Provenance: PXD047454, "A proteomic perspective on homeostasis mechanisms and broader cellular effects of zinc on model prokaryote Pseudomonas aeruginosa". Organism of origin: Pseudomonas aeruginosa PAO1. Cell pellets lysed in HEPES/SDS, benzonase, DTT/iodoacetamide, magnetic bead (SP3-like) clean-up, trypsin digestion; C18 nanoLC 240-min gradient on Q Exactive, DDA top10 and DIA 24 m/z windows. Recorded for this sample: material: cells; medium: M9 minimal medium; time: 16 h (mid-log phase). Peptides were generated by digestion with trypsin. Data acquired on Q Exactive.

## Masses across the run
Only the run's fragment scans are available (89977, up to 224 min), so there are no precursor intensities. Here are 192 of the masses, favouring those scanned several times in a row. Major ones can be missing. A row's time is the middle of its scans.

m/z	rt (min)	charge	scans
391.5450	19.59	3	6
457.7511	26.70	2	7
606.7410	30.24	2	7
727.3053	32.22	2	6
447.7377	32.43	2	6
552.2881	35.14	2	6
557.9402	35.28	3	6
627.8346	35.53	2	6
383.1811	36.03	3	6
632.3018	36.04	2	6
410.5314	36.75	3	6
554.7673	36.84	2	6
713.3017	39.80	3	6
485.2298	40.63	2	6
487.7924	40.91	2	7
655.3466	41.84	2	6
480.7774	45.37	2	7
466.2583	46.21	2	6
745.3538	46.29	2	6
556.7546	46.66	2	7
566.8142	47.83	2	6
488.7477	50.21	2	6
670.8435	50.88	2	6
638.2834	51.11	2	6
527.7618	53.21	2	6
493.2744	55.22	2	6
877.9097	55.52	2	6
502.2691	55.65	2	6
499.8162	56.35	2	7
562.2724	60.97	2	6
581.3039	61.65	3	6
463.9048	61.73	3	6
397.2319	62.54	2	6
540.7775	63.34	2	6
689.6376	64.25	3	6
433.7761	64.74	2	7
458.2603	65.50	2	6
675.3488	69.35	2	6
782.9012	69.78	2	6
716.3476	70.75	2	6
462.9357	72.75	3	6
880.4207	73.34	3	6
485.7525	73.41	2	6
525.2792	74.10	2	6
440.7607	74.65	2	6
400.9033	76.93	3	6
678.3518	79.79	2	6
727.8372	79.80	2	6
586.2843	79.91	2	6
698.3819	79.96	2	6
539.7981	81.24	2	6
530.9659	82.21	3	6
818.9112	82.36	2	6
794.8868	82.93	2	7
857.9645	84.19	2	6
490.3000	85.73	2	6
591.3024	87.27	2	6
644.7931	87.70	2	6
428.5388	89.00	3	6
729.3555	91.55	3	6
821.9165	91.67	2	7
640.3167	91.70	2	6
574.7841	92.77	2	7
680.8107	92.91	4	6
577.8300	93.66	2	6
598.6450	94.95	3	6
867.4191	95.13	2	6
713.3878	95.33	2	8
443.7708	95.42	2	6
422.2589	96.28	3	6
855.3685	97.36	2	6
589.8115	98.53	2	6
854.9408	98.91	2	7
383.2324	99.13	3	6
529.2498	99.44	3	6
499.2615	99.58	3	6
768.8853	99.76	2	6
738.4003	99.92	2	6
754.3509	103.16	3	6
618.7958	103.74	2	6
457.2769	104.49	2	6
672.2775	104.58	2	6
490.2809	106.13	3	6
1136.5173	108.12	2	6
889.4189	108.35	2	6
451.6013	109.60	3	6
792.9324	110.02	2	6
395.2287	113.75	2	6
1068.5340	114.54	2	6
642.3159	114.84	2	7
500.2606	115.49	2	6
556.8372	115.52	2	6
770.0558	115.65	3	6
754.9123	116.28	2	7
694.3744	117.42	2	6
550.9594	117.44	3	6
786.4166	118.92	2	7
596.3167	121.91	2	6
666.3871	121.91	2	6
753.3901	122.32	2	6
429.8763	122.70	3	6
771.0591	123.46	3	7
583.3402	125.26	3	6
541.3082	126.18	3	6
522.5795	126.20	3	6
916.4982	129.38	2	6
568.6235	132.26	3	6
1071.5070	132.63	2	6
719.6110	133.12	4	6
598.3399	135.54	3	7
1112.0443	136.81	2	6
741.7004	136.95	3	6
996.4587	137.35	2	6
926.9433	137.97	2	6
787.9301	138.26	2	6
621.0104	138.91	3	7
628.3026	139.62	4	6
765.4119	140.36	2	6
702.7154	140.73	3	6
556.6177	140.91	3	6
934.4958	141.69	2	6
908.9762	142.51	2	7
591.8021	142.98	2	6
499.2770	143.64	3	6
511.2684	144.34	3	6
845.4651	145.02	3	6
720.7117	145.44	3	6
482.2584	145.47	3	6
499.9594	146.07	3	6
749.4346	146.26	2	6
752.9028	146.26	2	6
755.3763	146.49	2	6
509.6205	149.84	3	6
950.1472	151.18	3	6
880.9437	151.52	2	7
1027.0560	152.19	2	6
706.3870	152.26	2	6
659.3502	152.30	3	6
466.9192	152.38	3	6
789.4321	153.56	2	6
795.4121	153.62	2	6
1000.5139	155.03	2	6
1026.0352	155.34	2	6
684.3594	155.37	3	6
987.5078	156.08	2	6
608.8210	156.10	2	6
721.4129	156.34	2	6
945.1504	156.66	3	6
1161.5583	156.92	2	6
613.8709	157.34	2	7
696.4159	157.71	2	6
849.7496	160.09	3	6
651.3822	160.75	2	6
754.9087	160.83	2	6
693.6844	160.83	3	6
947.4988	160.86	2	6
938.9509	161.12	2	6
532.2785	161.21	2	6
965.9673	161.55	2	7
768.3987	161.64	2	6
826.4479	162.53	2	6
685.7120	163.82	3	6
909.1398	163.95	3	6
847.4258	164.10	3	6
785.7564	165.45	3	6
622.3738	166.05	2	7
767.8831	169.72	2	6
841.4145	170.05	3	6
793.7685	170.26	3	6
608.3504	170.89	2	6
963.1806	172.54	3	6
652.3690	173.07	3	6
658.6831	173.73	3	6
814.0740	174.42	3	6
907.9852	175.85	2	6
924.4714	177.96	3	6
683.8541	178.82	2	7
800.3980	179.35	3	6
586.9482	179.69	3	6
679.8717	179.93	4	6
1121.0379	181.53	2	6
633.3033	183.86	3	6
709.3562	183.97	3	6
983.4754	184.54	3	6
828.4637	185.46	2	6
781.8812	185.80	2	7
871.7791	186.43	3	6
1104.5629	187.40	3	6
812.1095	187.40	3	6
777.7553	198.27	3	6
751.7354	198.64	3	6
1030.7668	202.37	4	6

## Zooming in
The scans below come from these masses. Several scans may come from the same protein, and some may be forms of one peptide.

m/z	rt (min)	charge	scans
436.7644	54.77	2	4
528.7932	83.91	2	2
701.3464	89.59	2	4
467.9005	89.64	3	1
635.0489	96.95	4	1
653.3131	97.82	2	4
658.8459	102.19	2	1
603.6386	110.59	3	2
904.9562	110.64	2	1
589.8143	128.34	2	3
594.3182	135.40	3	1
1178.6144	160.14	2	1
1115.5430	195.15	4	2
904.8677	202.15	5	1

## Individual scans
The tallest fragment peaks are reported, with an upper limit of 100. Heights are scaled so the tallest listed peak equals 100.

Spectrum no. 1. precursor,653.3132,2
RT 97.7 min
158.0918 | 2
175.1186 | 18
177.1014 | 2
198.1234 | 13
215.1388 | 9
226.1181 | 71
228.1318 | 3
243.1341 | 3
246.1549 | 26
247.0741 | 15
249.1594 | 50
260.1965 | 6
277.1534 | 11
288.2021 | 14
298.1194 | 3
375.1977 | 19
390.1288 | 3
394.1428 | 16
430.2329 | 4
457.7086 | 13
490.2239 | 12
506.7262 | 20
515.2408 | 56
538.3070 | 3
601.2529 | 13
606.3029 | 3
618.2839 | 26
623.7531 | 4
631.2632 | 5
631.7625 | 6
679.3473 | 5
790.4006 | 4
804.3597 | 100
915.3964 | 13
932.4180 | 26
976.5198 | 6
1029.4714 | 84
Assignment: YLPQWQDEAR (confident)
From: Cytochrome c domain-containing protein (PA1941, Q9I2G3)
Fragment matches:
m/z 175.1186: y1
m/z 246.1549: y2
m/z 375.1977: y3
m/z 490.2239: y4
m/z 618.2839: y5
m/z 804.3597: y6
m/z 932.4180: y7
m/z 1029.4714: y8
m/z 515.2408: y8^2
m/z 277.1534: b2
m/z 158.0918: y1-NH3
m/z 601.2529: y5-NH3
m/z 915.3964: y7-NH3
m/z 457.7086: y7-H2O^2
m/z 506.7262: y8-NH3^2
m/z 249.1594: a2
m/z 198.1234: PQ-CO internal
m/z 226.1181: PQ internal

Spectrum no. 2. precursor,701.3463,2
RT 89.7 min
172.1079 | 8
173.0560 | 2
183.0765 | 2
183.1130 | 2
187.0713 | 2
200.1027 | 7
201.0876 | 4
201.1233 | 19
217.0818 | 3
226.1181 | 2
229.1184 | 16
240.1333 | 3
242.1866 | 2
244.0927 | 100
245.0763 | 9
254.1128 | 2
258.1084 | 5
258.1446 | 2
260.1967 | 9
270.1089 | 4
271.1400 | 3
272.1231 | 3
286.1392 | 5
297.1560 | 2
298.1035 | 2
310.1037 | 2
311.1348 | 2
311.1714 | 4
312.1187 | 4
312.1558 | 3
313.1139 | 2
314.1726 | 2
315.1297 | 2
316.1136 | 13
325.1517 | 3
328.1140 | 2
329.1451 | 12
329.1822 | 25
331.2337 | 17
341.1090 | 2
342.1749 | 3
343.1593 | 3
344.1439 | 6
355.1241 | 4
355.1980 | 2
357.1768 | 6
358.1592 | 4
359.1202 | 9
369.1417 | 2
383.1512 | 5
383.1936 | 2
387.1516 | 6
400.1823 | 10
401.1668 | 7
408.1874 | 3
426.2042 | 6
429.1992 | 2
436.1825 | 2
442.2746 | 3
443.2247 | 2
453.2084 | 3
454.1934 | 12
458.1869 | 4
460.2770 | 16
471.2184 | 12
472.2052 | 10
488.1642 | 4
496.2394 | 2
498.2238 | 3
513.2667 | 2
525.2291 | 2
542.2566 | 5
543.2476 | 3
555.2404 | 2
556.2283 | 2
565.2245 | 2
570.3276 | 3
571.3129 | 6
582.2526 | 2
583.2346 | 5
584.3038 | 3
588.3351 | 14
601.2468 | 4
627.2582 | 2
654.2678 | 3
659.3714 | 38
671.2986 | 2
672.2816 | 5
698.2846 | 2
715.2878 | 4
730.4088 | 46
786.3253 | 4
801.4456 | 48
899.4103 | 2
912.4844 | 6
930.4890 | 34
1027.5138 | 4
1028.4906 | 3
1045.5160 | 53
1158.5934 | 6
Assignment: AGDLDEAAAQEALK (confident)
From: ATP synthase epsilon chain (atpC, Q9HT21)
Fragment matches:
m/z 260.1967: y2
m/z 331.2337: y3
m/z 460.2770: y4
m/z 588.3351: y5
m/z 659.3714: y6
m/z 730.4088: y7
m/z 801.4456: y8
m/z 930.4890: y9
m/z 1045.5160: y10
m/z 1158.5934: y11
m/z 244.0927: b3
m/z 357.1768: b4
m/z 472.2052: b5
m/z 601.2468: b6
m/z 672.2816: b7
m/z 242.1866: y2-H2O
m/z 570.3276: y5-H2O
m/z 571.3129: y5-NH3
m/z 912.4844: y9-H2O
m/z 1027.5138: y10-H2O
m/z 1028.4906: y10-NH3
m/z 454.1934: b5-H2O
m/z 583.2346: b6-H2O
m/z 654.2678: b7-H2O
m/z 329.1822: a4
m/z 172.1079: AQ-CO internal
m/z 173.0560: GD internal
m/z 183.0765: EA-H2O internal
m/z 200.1027: AQ internal
m/z 201.0876: EA internal
m/z 201.1233: DL-CO internal
m/z 217.0818: DE-CO internal
m/z 229.1184: DL internal
m/z 245.0763: DE internal
m/z 254.1128: EAA-H2O internal
m/z 258.1084: QE internal
m/z 271.1400: AAQ internal
m/z 272.1231: EAA internal
m/z 286.1392: GDL internal
m/z 298.1035: DEA-H2O internal
m/z 311.1348: AQE-H2O internal
m/z 314.1726: EAL internal
m/z 316.1136: DEA internal
m/z 329.1451: AQE internal
m/z 342.1749: AAAQ internal
m/z 343.1593: EAAA internal
m/z 344.1439: DLD internal
m/z 358.1592: LDE internal
m/z 387.1516: DEAA internal
m/z 400.1823: AAQE internal
m/z 401.1668: GDLD internal
m/z 429.1992: LDEA internal

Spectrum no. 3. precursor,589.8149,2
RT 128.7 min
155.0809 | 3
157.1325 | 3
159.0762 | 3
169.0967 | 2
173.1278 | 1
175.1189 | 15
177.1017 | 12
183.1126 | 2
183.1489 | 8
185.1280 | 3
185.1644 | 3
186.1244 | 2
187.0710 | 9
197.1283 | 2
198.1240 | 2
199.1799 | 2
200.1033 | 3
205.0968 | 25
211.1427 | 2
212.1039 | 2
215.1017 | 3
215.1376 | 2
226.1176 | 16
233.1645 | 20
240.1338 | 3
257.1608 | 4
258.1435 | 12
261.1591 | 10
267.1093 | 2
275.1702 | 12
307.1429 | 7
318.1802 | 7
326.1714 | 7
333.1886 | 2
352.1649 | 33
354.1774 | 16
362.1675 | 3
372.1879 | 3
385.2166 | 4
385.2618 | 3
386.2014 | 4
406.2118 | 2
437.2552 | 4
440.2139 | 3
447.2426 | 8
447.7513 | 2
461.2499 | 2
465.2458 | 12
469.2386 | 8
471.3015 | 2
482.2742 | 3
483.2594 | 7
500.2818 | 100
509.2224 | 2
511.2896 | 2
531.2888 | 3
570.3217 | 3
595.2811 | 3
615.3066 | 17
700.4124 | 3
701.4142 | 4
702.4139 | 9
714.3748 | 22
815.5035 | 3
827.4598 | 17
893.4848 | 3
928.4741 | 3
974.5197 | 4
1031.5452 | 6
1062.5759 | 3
Assignment: FGFLVDPQQK (confident)
From: Cytochrome c domain-containing protein (PA1941, Q9I2G3)
Fragment matches:
m/z 275.1702: y2
m/z 500.2818: y4
m/z 615.3066: y5
m/z 714.3748: y6
m/z 827.4598: y7
m/z 974.5197: y8
m/z 1031.5452: y9
m/z 205.0968: b2
m/z 352.1649: b3
m/z 465.2458: b4
m/z 257.1608: y2-H2O
m/z 258.1435: y2-NH3
m/z 385.2166: y3-H2O
m/z 386.2014: y3-NH3
m/z 483.2594: y4-NH3
m/z 447.2426: b4-H2O
m/z 177.1017: a2
m/z 437.2552: a4
m/z 198.1240: PQ-CO internal
m/z 215.1017: VD internal
m/z 226.1176: PQ internal
m/z 233.1645: FL-CO internal
m/z 261.1591: FL internal
m/z 318.1802: GFL internal
m/z 354.1774: PQQ internal
m/z 440.2139: VDPQ internal

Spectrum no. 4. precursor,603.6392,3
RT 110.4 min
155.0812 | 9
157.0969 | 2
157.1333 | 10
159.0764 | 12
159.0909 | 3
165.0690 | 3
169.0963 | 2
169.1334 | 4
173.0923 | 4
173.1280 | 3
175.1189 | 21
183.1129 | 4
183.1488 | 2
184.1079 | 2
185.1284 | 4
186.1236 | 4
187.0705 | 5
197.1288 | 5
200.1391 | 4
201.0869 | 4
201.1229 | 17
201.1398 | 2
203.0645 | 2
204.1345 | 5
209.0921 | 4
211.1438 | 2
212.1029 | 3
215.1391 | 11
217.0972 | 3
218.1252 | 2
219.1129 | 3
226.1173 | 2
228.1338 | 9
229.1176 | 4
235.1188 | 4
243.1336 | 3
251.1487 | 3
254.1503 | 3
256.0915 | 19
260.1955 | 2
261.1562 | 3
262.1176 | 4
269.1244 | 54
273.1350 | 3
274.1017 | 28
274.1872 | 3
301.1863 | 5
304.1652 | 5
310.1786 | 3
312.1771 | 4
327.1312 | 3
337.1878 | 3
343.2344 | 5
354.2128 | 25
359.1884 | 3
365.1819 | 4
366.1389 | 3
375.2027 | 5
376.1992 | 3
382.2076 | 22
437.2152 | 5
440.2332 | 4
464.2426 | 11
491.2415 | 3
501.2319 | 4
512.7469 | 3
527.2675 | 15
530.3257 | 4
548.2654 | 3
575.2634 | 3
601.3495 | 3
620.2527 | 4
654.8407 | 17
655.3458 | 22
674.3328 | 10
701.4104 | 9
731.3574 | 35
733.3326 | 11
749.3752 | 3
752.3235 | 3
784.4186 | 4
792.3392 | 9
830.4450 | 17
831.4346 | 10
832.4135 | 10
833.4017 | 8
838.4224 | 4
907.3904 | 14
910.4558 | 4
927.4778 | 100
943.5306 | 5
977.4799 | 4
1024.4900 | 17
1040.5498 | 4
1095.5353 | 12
Assignment: ASDLNPGNLPVGFSQHR (confident)
From: Cytochrome c domain-containing protein (PA1941, Q9I2G3)
Fragment matches:
m/z 175.1189: y1
m/z 312.1771: y2
m/z 440.2332: y3
m/z 527.2675: y4
m/z 674.3328: y5
m/z 731.3574: y6
m/z 927.4778: y8
m/z 464.2426: y8^2
m/z 1040.5498: y9
m/z 654.8407: y12^2
m/z 159.0764: b2
m/z 274.1017: b3
m/z 501.2319: b5
m/z 910.4558: y8-NH3
m/z 256.0915: b3-H2O
m/z 752.3235: b8-NH3
m/z 254.1503: PVG internal
m/z 269.1244: NPG internal
m/z 304.1652: VGF internal
m/z 382.2076: LNPG internal
m/z 655.3458: y12^2 isotope

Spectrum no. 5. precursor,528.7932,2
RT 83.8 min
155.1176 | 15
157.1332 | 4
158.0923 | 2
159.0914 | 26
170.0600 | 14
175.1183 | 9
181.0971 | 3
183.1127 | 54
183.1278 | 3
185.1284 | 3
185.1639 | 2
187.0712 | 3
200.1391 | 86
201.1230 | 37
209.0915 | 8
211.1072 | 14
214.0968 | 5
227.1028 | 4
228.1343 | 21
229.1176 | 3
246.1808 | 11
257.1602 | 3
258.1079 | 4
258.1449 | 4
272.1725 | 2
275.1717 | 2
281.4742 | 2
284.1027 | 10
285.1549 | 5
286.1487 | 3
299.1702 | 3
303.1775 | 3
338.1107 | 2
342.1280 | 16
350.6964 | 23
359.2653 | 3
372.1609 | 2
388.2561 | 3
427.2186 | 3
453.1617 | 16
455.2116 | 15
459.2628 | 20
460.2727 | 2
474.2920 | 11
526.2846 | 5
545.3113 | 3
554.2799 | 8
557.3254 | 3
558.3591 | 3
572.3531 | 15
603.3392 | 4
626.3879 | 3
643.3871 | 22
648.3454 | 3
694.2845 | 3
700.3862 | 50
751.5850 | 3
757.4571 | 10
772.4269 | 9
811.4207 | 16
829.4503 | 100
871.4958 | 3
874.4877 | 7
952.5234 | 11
Assignment: NIGEALGVGAR (confident)
From: Cytochrome c domain-containing protein (PA1941, Q9I2G3)
Fragment matches:
m/z 175.1183: y1
m/z 303.1775: y3
m/z 459.2628: y5
m/z 572.3531: y6
m/z 643.3871: y7
m/z 772.4269: y8
m/z 829.4503: y9
m/z 228.1343: b2
m/z 285.1549: b3
m/z 811.4207: b9
m/z 158.0923: y1-NH3
m/z 286.1487: y3-NH3
m/z 211.1072: b2-NH3
m/z 200.1391: a2
m/z 257.1602: a3
m/z 157.1332: AL-CO internal
m/z 185.1284: AL internal
m/z 187.0712: GE internal
m/z 258.1079: GEA internal
Apparently also in the isolation window: EVEPEDLVK (2+, m/z 529.27): b2 229.1176, y2 246.1808, y3 359.2653, b4 455.2116, y4 474.2920, y6 700.3862

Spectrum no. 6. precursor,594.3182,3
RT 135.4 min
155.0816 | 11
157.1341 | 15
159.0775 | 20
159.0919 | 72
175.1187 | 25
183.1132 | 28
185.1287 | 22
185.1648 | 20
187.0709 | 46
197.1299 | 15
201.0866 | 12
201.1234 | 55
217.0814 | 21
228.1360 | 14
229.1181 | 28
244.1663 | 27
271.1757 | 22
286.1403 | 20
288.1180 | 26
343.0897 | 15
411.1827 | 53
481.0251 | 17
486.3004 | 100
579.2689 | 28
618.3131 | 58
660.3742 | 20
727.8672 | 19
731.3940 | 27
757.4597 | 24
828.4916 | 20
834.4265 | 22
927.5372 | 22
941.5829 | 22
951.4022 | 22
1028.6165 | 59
Assignment: IDGGAAMHSIAATVPTLR (confident)
From: Cytochrome c domain-containing protein (PA1941, Q9I2G3)
Fragment matches:
m/z 175.1187: y1
m/z 486.3004: y4
m/z 757.4597: y7
m/z 828.4916: y8
m/z 941.5829: y9
m/z 1028.6165: y10
m/z 834.4265: y17^2
m/z 229.1181: b2
m/z 286.1403: b3
m/z 271.1757: y2-NH3
m/z 201.1234: a2
m/z 411.1827: AAMH internal

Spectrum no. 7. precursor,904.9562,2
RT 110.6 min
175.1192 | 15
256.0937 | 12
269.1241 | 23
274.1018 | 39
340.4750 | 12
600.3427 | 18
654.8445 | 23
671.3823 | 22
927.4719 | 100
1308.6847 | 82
The same neutral mass as scan 4, in a different charge state and at about the same time. Shared peaks include scan 4's b3, y1, y8 and y12^2.
Assignment: ASDLNPGNLPVGFSQHR (probable)
From: Cytochrome c domain-containing protein (PA1941, Q9I2G3)
Fragment matches:
m/z 175.1192: y1
m/z 927.4719: y8
m/z 1308.6847: y12
m/z 654.8445: y12^2
m/z 274.1018: b3
m/z 256.0937: b3-H2O
m/z 269.1241: NPG internal

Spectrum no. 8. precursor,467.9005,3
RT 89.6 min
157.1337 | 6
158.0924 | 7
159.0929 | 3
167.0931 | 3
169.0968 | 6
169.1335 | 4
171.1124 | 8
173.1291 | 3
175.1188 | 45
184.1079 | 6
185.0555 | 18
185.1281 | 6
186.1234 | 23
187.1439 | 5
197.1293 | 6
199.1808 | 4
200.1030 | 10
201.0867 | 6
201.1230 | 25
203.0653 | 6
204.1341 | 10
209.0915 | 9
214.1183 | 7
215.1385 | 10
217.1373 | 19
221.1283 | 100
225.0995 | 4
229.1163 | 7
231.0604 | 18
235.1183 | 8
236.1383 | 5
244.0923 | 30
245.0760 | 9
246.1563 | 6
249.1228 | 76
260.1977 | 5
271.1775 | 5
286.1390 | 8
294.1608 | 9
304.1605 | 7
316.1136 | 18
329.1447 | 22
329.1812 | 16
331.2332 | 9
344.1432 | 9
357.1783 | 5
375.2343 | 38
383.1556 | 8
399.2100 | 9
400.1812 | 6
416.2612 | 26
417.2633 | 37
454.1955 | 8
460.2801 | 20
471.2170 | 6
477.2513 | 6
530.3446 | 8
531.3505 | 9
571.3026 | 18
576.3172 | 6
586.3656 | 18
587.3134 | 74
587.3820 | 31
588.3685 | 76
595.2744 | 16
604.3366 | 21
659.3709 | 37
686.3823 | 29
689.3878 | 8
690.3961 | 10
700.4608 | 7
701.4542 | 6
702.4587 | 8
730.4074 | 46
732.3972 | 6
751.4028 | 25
Same neutral mass as scan 2, in a different charge state and at about the same time. Shared peaks include that scan's b3, b4, y2, y3, y4, y6 and y7.
Assignment: AGDLDEAAAQEALK (probable)
From: ATP synthase epsilon chain (atpC, Q9HT21)
Fragment matches:
m/z 260.1977: y2
m/z 331.2332: y3
m/z 460.2801: y4
m/z 659.3709: y6
m/z 730.4074: y7
m/z 244.0923: b3
m/z 357.1783: b4
m/z 571.3026: y5-NH3
m/z 454.1955: b5-H2O
m/z 329.1812: a4

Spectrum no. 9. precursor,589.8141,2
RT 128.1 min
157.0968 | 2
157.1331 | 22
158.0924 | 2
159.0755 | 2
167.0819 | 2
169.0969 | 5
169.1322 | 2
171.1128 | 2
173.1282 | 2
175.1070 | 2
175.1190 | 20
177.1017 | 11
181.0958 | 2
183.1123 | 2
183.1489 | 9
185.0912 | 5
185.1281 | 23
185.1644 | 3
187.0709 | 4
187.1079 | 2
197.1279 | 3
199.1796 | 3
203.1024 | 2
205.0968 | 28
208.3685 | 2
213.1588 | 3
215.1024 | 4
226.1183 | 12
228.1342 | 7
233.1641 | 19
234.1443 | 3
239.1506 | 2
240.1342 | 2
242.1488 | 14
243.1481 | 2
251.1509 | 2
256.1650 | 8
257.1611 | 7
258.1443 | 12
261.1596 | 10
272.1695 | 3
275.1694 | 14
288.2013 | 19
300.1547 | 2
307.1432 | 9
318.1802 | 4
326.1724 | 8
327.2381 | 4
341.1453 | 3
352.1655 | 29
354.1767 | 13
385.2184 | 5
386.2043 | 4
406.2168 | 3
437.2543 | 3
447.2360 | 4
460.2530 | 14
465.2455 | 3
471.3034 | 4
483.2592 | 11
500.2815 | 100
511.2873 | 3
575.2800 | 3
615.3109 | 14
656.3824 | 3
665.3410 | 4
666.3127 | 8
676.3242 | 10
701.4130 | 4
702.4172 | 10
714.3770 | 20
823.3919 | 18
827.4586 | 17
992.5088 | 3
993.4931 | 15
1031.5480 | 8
Same precursor as scan 3. Recurring here: that scan's b3, b4, y2, y4, y5, y6, y7 and y9.
Assignment: FGFLVDPQQK (confident)
From: Cytochrome c domain-containing protein (PA1941, Q9I2G3)
Fragment matches:
m/z 275.1694: y2
m/z 500.2815: y4
m/z 615.3109: y5
m/z 714.3770: y6
m/z 827.4586: y7
m/z 1031.5480: y9
m/z 205.0968: b2
m/z 352.1655: b3
m/z 465.2455: b4
m/z 257.1611: y2-H2O
m/z 258.1443: y2-NH3
m/z 385.2184: y3-H2O
m/z 386.2043: y3-NH3
m/z 483.2592: y4-NH3
m/z 447.2360: b4-H2O
m/z 177.1017: a2
m/z 437.2543: a4
m/z 185.1644: LV-CO internal
m/z 187.1079: VD-CO internal
m/z 213.1588: LV internal
m/z 215.1024: VD internal
m/z 226.1183: PQ internal
m/z 233.1641: FL-CO internal
m/z 261.1596: FL internal
m/z 318.1802: GFL internal
m/z 341.1453: DPQ internal
m/z 354.1767: PQQ internal

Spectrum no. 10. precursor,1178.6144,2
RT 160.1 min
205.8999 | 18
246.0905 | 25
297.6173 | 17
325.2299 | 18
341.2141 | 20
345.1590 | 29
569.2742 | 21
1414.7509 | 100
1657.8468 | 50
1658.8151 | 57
Assignment: MNVQLIGADPQQLDLSQLSSAK (possible)
From: Cytochrome c domain-containing protein (PA1941, Q9I2G3), if the peptide is right
Fragment matches:
m/z 1414.7509: y13
m/z 1657.8468: y16
m/z 246.0905: b2
m/z 345.1590: b3
m/z 569.2742: b5-NH3

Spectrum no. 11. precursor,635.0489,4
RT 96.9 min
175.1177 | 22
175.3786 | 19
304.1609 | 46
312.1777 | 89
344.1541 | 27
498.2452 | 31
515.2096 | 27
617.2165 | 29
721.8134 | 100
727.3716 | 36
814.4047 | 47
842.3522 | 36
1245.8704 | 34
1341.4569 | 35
Assignment: M(ox)HMVPTEVIGTDPTTADNIADHR (unlikely); or MHM(ox)VPTEVIGTDPTTADNIADHR (unlikely)
Too few site-determining ions to place the modification firmly.
From: Cytochrome c domain-containing protein (PA1941, Q9I2G3), if the peptide is right
Fragment matches (top candidate):
m/z 175.1177: y1
m/z 312.1777: y2
m/z 498.2452: y4
m/z 515.2096: b4
m/z 842.3522: b7

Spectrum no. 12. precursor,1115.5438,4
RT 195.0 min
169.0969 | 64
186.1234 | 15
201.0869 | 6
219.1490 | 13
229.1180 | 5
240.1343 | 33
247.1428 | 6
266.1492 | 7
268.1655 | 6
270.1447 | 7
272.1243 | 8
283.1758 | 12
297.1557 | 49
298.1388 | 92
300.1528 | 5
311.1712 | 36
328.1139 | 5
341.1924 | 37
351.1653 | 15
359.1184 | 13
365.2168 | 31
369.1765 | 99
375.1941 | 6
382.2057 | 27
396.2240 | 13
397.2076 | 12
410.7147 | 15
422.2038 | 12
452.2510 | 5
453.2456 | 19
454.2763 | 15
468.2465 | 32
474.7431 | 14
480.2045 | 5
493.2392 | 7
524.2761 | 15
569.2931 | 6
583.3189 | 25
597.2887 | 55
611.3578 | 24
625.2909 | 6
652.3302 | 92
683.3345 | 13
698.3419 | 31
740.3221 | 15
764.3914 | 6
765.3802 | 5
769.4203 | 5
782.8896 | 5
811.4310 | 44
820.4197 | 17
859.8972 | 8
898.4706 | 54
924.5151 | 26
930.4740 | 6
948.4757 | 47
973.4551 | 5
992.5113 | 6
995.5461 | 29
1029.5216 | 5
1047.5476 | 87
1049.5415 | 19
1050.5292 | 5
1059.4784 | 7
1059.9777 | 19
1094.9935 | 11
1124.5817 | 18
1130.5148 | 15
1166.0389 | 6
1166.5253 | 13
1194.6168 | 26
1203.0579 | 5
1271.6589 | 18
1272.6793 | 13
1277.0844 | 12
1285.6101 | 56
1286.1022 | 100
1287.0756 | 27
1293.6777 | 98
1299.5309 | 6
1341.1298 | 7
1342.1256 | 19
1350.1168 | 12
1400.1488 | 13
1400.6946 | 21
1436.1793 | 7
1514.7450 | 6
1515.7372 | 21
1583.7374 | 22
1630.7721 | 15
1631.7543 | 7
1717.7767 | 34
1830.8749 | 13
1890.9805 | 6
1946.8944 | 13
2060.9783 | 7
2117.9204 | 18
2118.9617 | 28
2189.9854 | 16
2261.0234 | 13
Assignment: unassigned

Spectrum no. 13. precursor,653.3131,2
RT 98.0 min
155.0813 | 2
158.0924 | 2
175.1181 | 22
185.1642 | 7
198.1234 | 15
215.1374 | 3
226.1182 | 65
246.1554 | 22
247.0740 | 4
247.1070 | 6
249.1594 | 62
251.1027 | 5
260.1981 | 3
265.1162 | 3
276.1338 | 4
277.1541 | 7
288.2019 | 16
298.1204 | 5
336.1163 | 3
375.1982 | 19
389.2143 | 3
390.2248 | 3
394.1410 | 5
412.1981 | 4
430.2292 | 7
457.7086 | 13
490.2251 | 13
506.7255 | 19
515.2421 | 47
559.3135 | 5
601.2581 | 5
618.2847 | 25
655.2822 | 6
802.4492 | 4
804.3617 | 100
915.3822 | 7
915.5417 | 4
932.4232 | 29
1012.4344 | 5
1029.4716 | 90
The same precursor as scan 1 and at about the same time. Shared peaks include that scan's y2, y3, y4, y5, y6, y7, y8 and y8^2.
Assignment: YLPQWQDEAR (confident)
From: Cytochrome c domain-containing protein (PA1941, Q9I2G3)
Fragment matches:
m/z 175.1181: y1
m/z 246.1554: y2
m/z 375.1982: y3
m/z 490.2251: y4
m/z 618.2847: y5
m/z 804.3617: y6
m/z 932.4232: y7
m/z 1029.4716: y8
m/z 515.2421: y8^2
m/z 277.1541: b2
m/z 158.0924: y1-NH3
m/z 601.2581: y5-NH3
m/z 457.7086: y7-H2O^2
m/z 506.7255: y8-NH3^2
m/z 249.1594: a2
m/z 198.1234: PQ-CO internal
m/z 226.1182: PQ internal
m/z 412.1981: PQW internal
m/z 655.2822: PQWQD internal

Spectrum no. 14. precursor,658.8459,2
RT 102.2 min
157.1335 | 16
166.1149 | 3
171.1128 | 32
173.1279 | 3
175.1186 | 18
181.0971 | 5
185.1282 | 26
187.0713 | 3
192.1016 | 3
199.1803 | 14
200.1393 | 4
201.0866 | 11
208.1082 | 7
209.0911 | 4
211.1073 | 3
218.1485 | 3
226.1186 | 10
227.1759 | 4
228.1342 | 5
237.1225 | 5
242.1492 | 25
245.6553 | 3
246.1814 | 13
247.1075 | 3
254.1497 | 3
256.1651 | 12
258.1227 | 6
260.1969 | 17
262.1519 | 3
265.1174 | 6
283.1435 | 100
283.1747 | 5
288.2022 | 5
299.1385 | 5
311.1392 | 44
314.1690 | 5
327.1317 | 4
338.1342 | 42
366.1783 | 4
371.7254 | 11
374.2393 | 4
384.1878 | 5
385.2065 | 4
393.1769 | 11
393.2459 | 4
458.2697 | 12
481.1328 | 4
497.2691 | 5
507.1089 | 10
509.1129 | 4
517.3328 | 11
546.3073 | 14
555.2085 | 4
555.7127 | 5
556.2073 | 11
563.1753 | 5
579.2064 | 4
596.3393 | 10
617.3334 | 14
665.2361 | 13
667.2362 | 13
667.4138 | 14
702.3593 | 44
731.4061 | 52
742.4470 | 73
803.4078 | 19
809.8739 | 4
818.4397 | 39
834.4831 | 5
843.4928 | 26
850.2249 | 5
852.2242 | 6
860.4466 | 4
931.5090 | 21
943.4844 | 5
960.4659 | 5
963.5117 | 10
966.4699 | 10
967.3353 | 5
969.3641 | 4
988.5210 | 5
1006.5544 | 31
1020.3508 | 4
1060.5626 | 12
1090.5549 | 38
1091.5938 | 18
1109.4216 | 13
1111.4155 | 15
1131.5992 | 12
Assignment: FYYTPQGTLVK (possible)
From: Cytochrome c domain-containing protein (PA1941, Q9I2G3), if the peptide is right
Fragment matches:
m/z 246.1814: y2
m/z 517.3328: y5
m/z 742.4470: y7
m/z 371.7254: y7^2
m/z 843.4928: y8
m/z 1006.5544: y9
m/z 311.1392: b2
m/z 283.1435: a2
m/z 384.1878: TPQG internal
m/z 497.2691: PQGTL internal
m/z 596.3393: PQGTLV internal

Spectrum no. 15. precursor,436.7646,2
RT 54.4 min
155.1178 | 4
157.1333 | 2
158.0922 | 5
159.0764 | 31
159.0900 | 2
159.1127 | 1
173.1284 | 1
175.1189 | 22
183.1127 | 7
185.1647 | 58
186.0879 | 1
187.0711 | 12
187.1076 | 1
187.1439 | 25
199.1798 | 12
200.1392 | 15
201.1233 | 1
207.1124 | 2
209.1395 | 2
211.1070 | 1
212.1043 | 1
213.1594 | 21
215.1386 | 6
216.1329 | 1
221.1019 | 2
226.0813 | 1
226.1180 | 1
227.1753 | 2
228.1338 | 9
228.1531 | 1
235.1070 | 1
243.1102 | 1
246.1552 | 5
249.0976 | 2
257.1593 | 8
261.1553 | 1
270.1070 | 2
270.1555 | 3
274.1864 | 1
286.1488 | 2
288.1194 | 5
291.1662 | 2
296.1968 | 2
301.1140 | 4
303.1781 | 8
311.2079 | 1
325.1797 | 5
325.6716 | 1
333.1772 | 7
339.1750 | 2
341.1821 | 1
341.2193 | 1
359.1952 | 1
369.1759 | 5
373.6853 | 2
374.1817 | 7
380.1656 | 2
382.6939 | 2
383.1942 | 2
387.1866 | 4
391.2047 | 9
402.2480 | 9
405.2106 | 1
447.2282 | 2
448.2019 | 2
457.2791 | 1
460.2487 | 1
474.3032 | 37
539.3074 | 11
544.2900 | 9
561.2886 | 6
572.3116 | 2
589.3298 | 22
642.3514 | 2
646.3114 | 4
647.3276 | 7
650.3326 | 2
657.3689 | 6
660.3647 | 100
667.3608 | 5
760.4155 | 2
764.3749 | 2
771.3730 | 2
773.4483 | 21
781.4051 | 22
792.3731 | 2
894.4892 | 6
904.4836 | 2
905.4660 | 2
Assignment: VLADTVVR (confident)
From: ATP synthase epsilon chain (atpC, Q9HT21)
Fragment matches:
m/z 175.1189: y1
m/z 274.1864: y2
m/z 474.3032: y4
m/z 589.3298: y5
m/z 660.3647: y6
m/z 773.4483: y7
m/z 213.1594: b2
m/z 158.0922: y1-NH3
m/z 257.1593: y2-NH3
m/z 457.2791: y4-NH3
m/z 642.3514: y6-H2O
m/z 185.1647: a2
m/z 173.1284: TV-CO internal
m/z 183.1127: TV-H2O internal
m/z 201.1233: TV internal
m/z 270.1070: ADT-H2O internal
m/z 288.1194: ADT internal
m/z 387.1866: ADTV internal
Apparently also in the isolation window: DANLINQHVQR (3+, m/z 436.56): b2 187.0711, b3 301.1140, y2 303.1781, y3 402.2480, y4 539.3074, y5 667.3608, y6 781.4051, y7 894.4892

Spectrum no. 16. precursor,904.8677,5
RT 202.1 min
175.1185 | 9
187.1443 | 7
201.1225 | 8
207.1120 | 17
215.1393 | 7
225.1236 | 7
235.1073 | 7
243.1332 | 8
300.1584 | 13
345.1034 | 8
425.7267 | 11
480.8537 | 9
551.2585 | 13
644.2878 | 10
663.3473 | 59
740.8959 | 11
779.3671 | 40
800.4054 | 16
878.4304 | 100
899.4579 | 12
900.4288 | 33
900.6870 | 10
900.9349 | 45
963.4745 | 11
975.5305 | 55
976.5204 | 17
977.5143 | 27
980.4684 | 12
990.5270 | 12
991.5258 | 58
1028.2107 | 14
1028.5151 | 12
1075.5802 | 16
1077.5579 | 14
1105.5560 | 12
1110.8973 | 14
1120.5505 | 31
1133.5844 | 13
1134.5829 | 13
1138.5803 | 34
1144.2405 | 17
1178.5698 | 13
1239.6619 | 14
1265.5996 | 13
Assignment: unidentified

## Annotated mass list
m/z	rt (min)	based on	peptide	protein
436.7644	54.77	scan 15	VLADTVVR	atpC
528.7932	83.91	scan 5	NIGEALGVGAR	Cytochrome c domain-containing protein (Q9I2G3)
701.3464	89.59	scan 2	AGDLDEAAAQEALK	atpC
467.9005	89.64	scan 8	AGDLDEAAAQEALK	atpC
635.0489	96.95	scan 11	M(ox)HMVPTEVIGTDPTTADNIADHR (only a guess)	Cytochrome c domain-containing protein (Q9I2G3), if the peptide is right
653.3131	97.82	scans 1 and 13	YLPQWQDEAR	Cytochrome c domain-containing protein (Q9I2G3)
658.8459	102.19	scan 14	FYYTPQGTLVK (uncertain)	Cytochrome c domain-containing protein (Q9I2G3), if the peptide is right
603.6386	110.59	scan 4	ASDLNPGNLPVGFSQHR	Cytochrome c domain-containing protein (Q9I2G3)
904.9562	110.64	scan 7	ASDLNPGNLPVGFSQHR	Cytochrome c domain-containing protein (Q9I2G3)
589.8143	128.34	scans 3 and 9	FGFLVDPQQK	Cytochrome c domain-containing protein (Q9I2G3)
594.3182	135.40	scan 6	IDGGAAMHSIAATVPTLR	Cytochrome c domain-containing protein (Q9I2G3)
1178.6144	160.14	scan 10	MNVQLIGADPQQLDLSQLSSAK (uncertain)	Cytochrome c domain-containing protein (Q9I2G3), if the peptide is right
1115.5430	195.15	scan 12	unknown	-
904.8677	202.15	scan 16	unknown	-

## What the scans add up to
- Scans 1, 3, 4, 5, 6, 7, 9 and 13: 5 peptides of Cytochrome c domain-containing protein (PA1941, Q9I2G3). These scans cover residues 42-51, 92-118, 148-165 and 293-303 of its 631 residues. Scans 10, 11 and 14 may belong here too.
- Scans 2, 8 and 15: 2 peptides of ATP synthase epsilon chain (atpC, Q9HT21). These scans cover residues 79-100 of its 141 residues.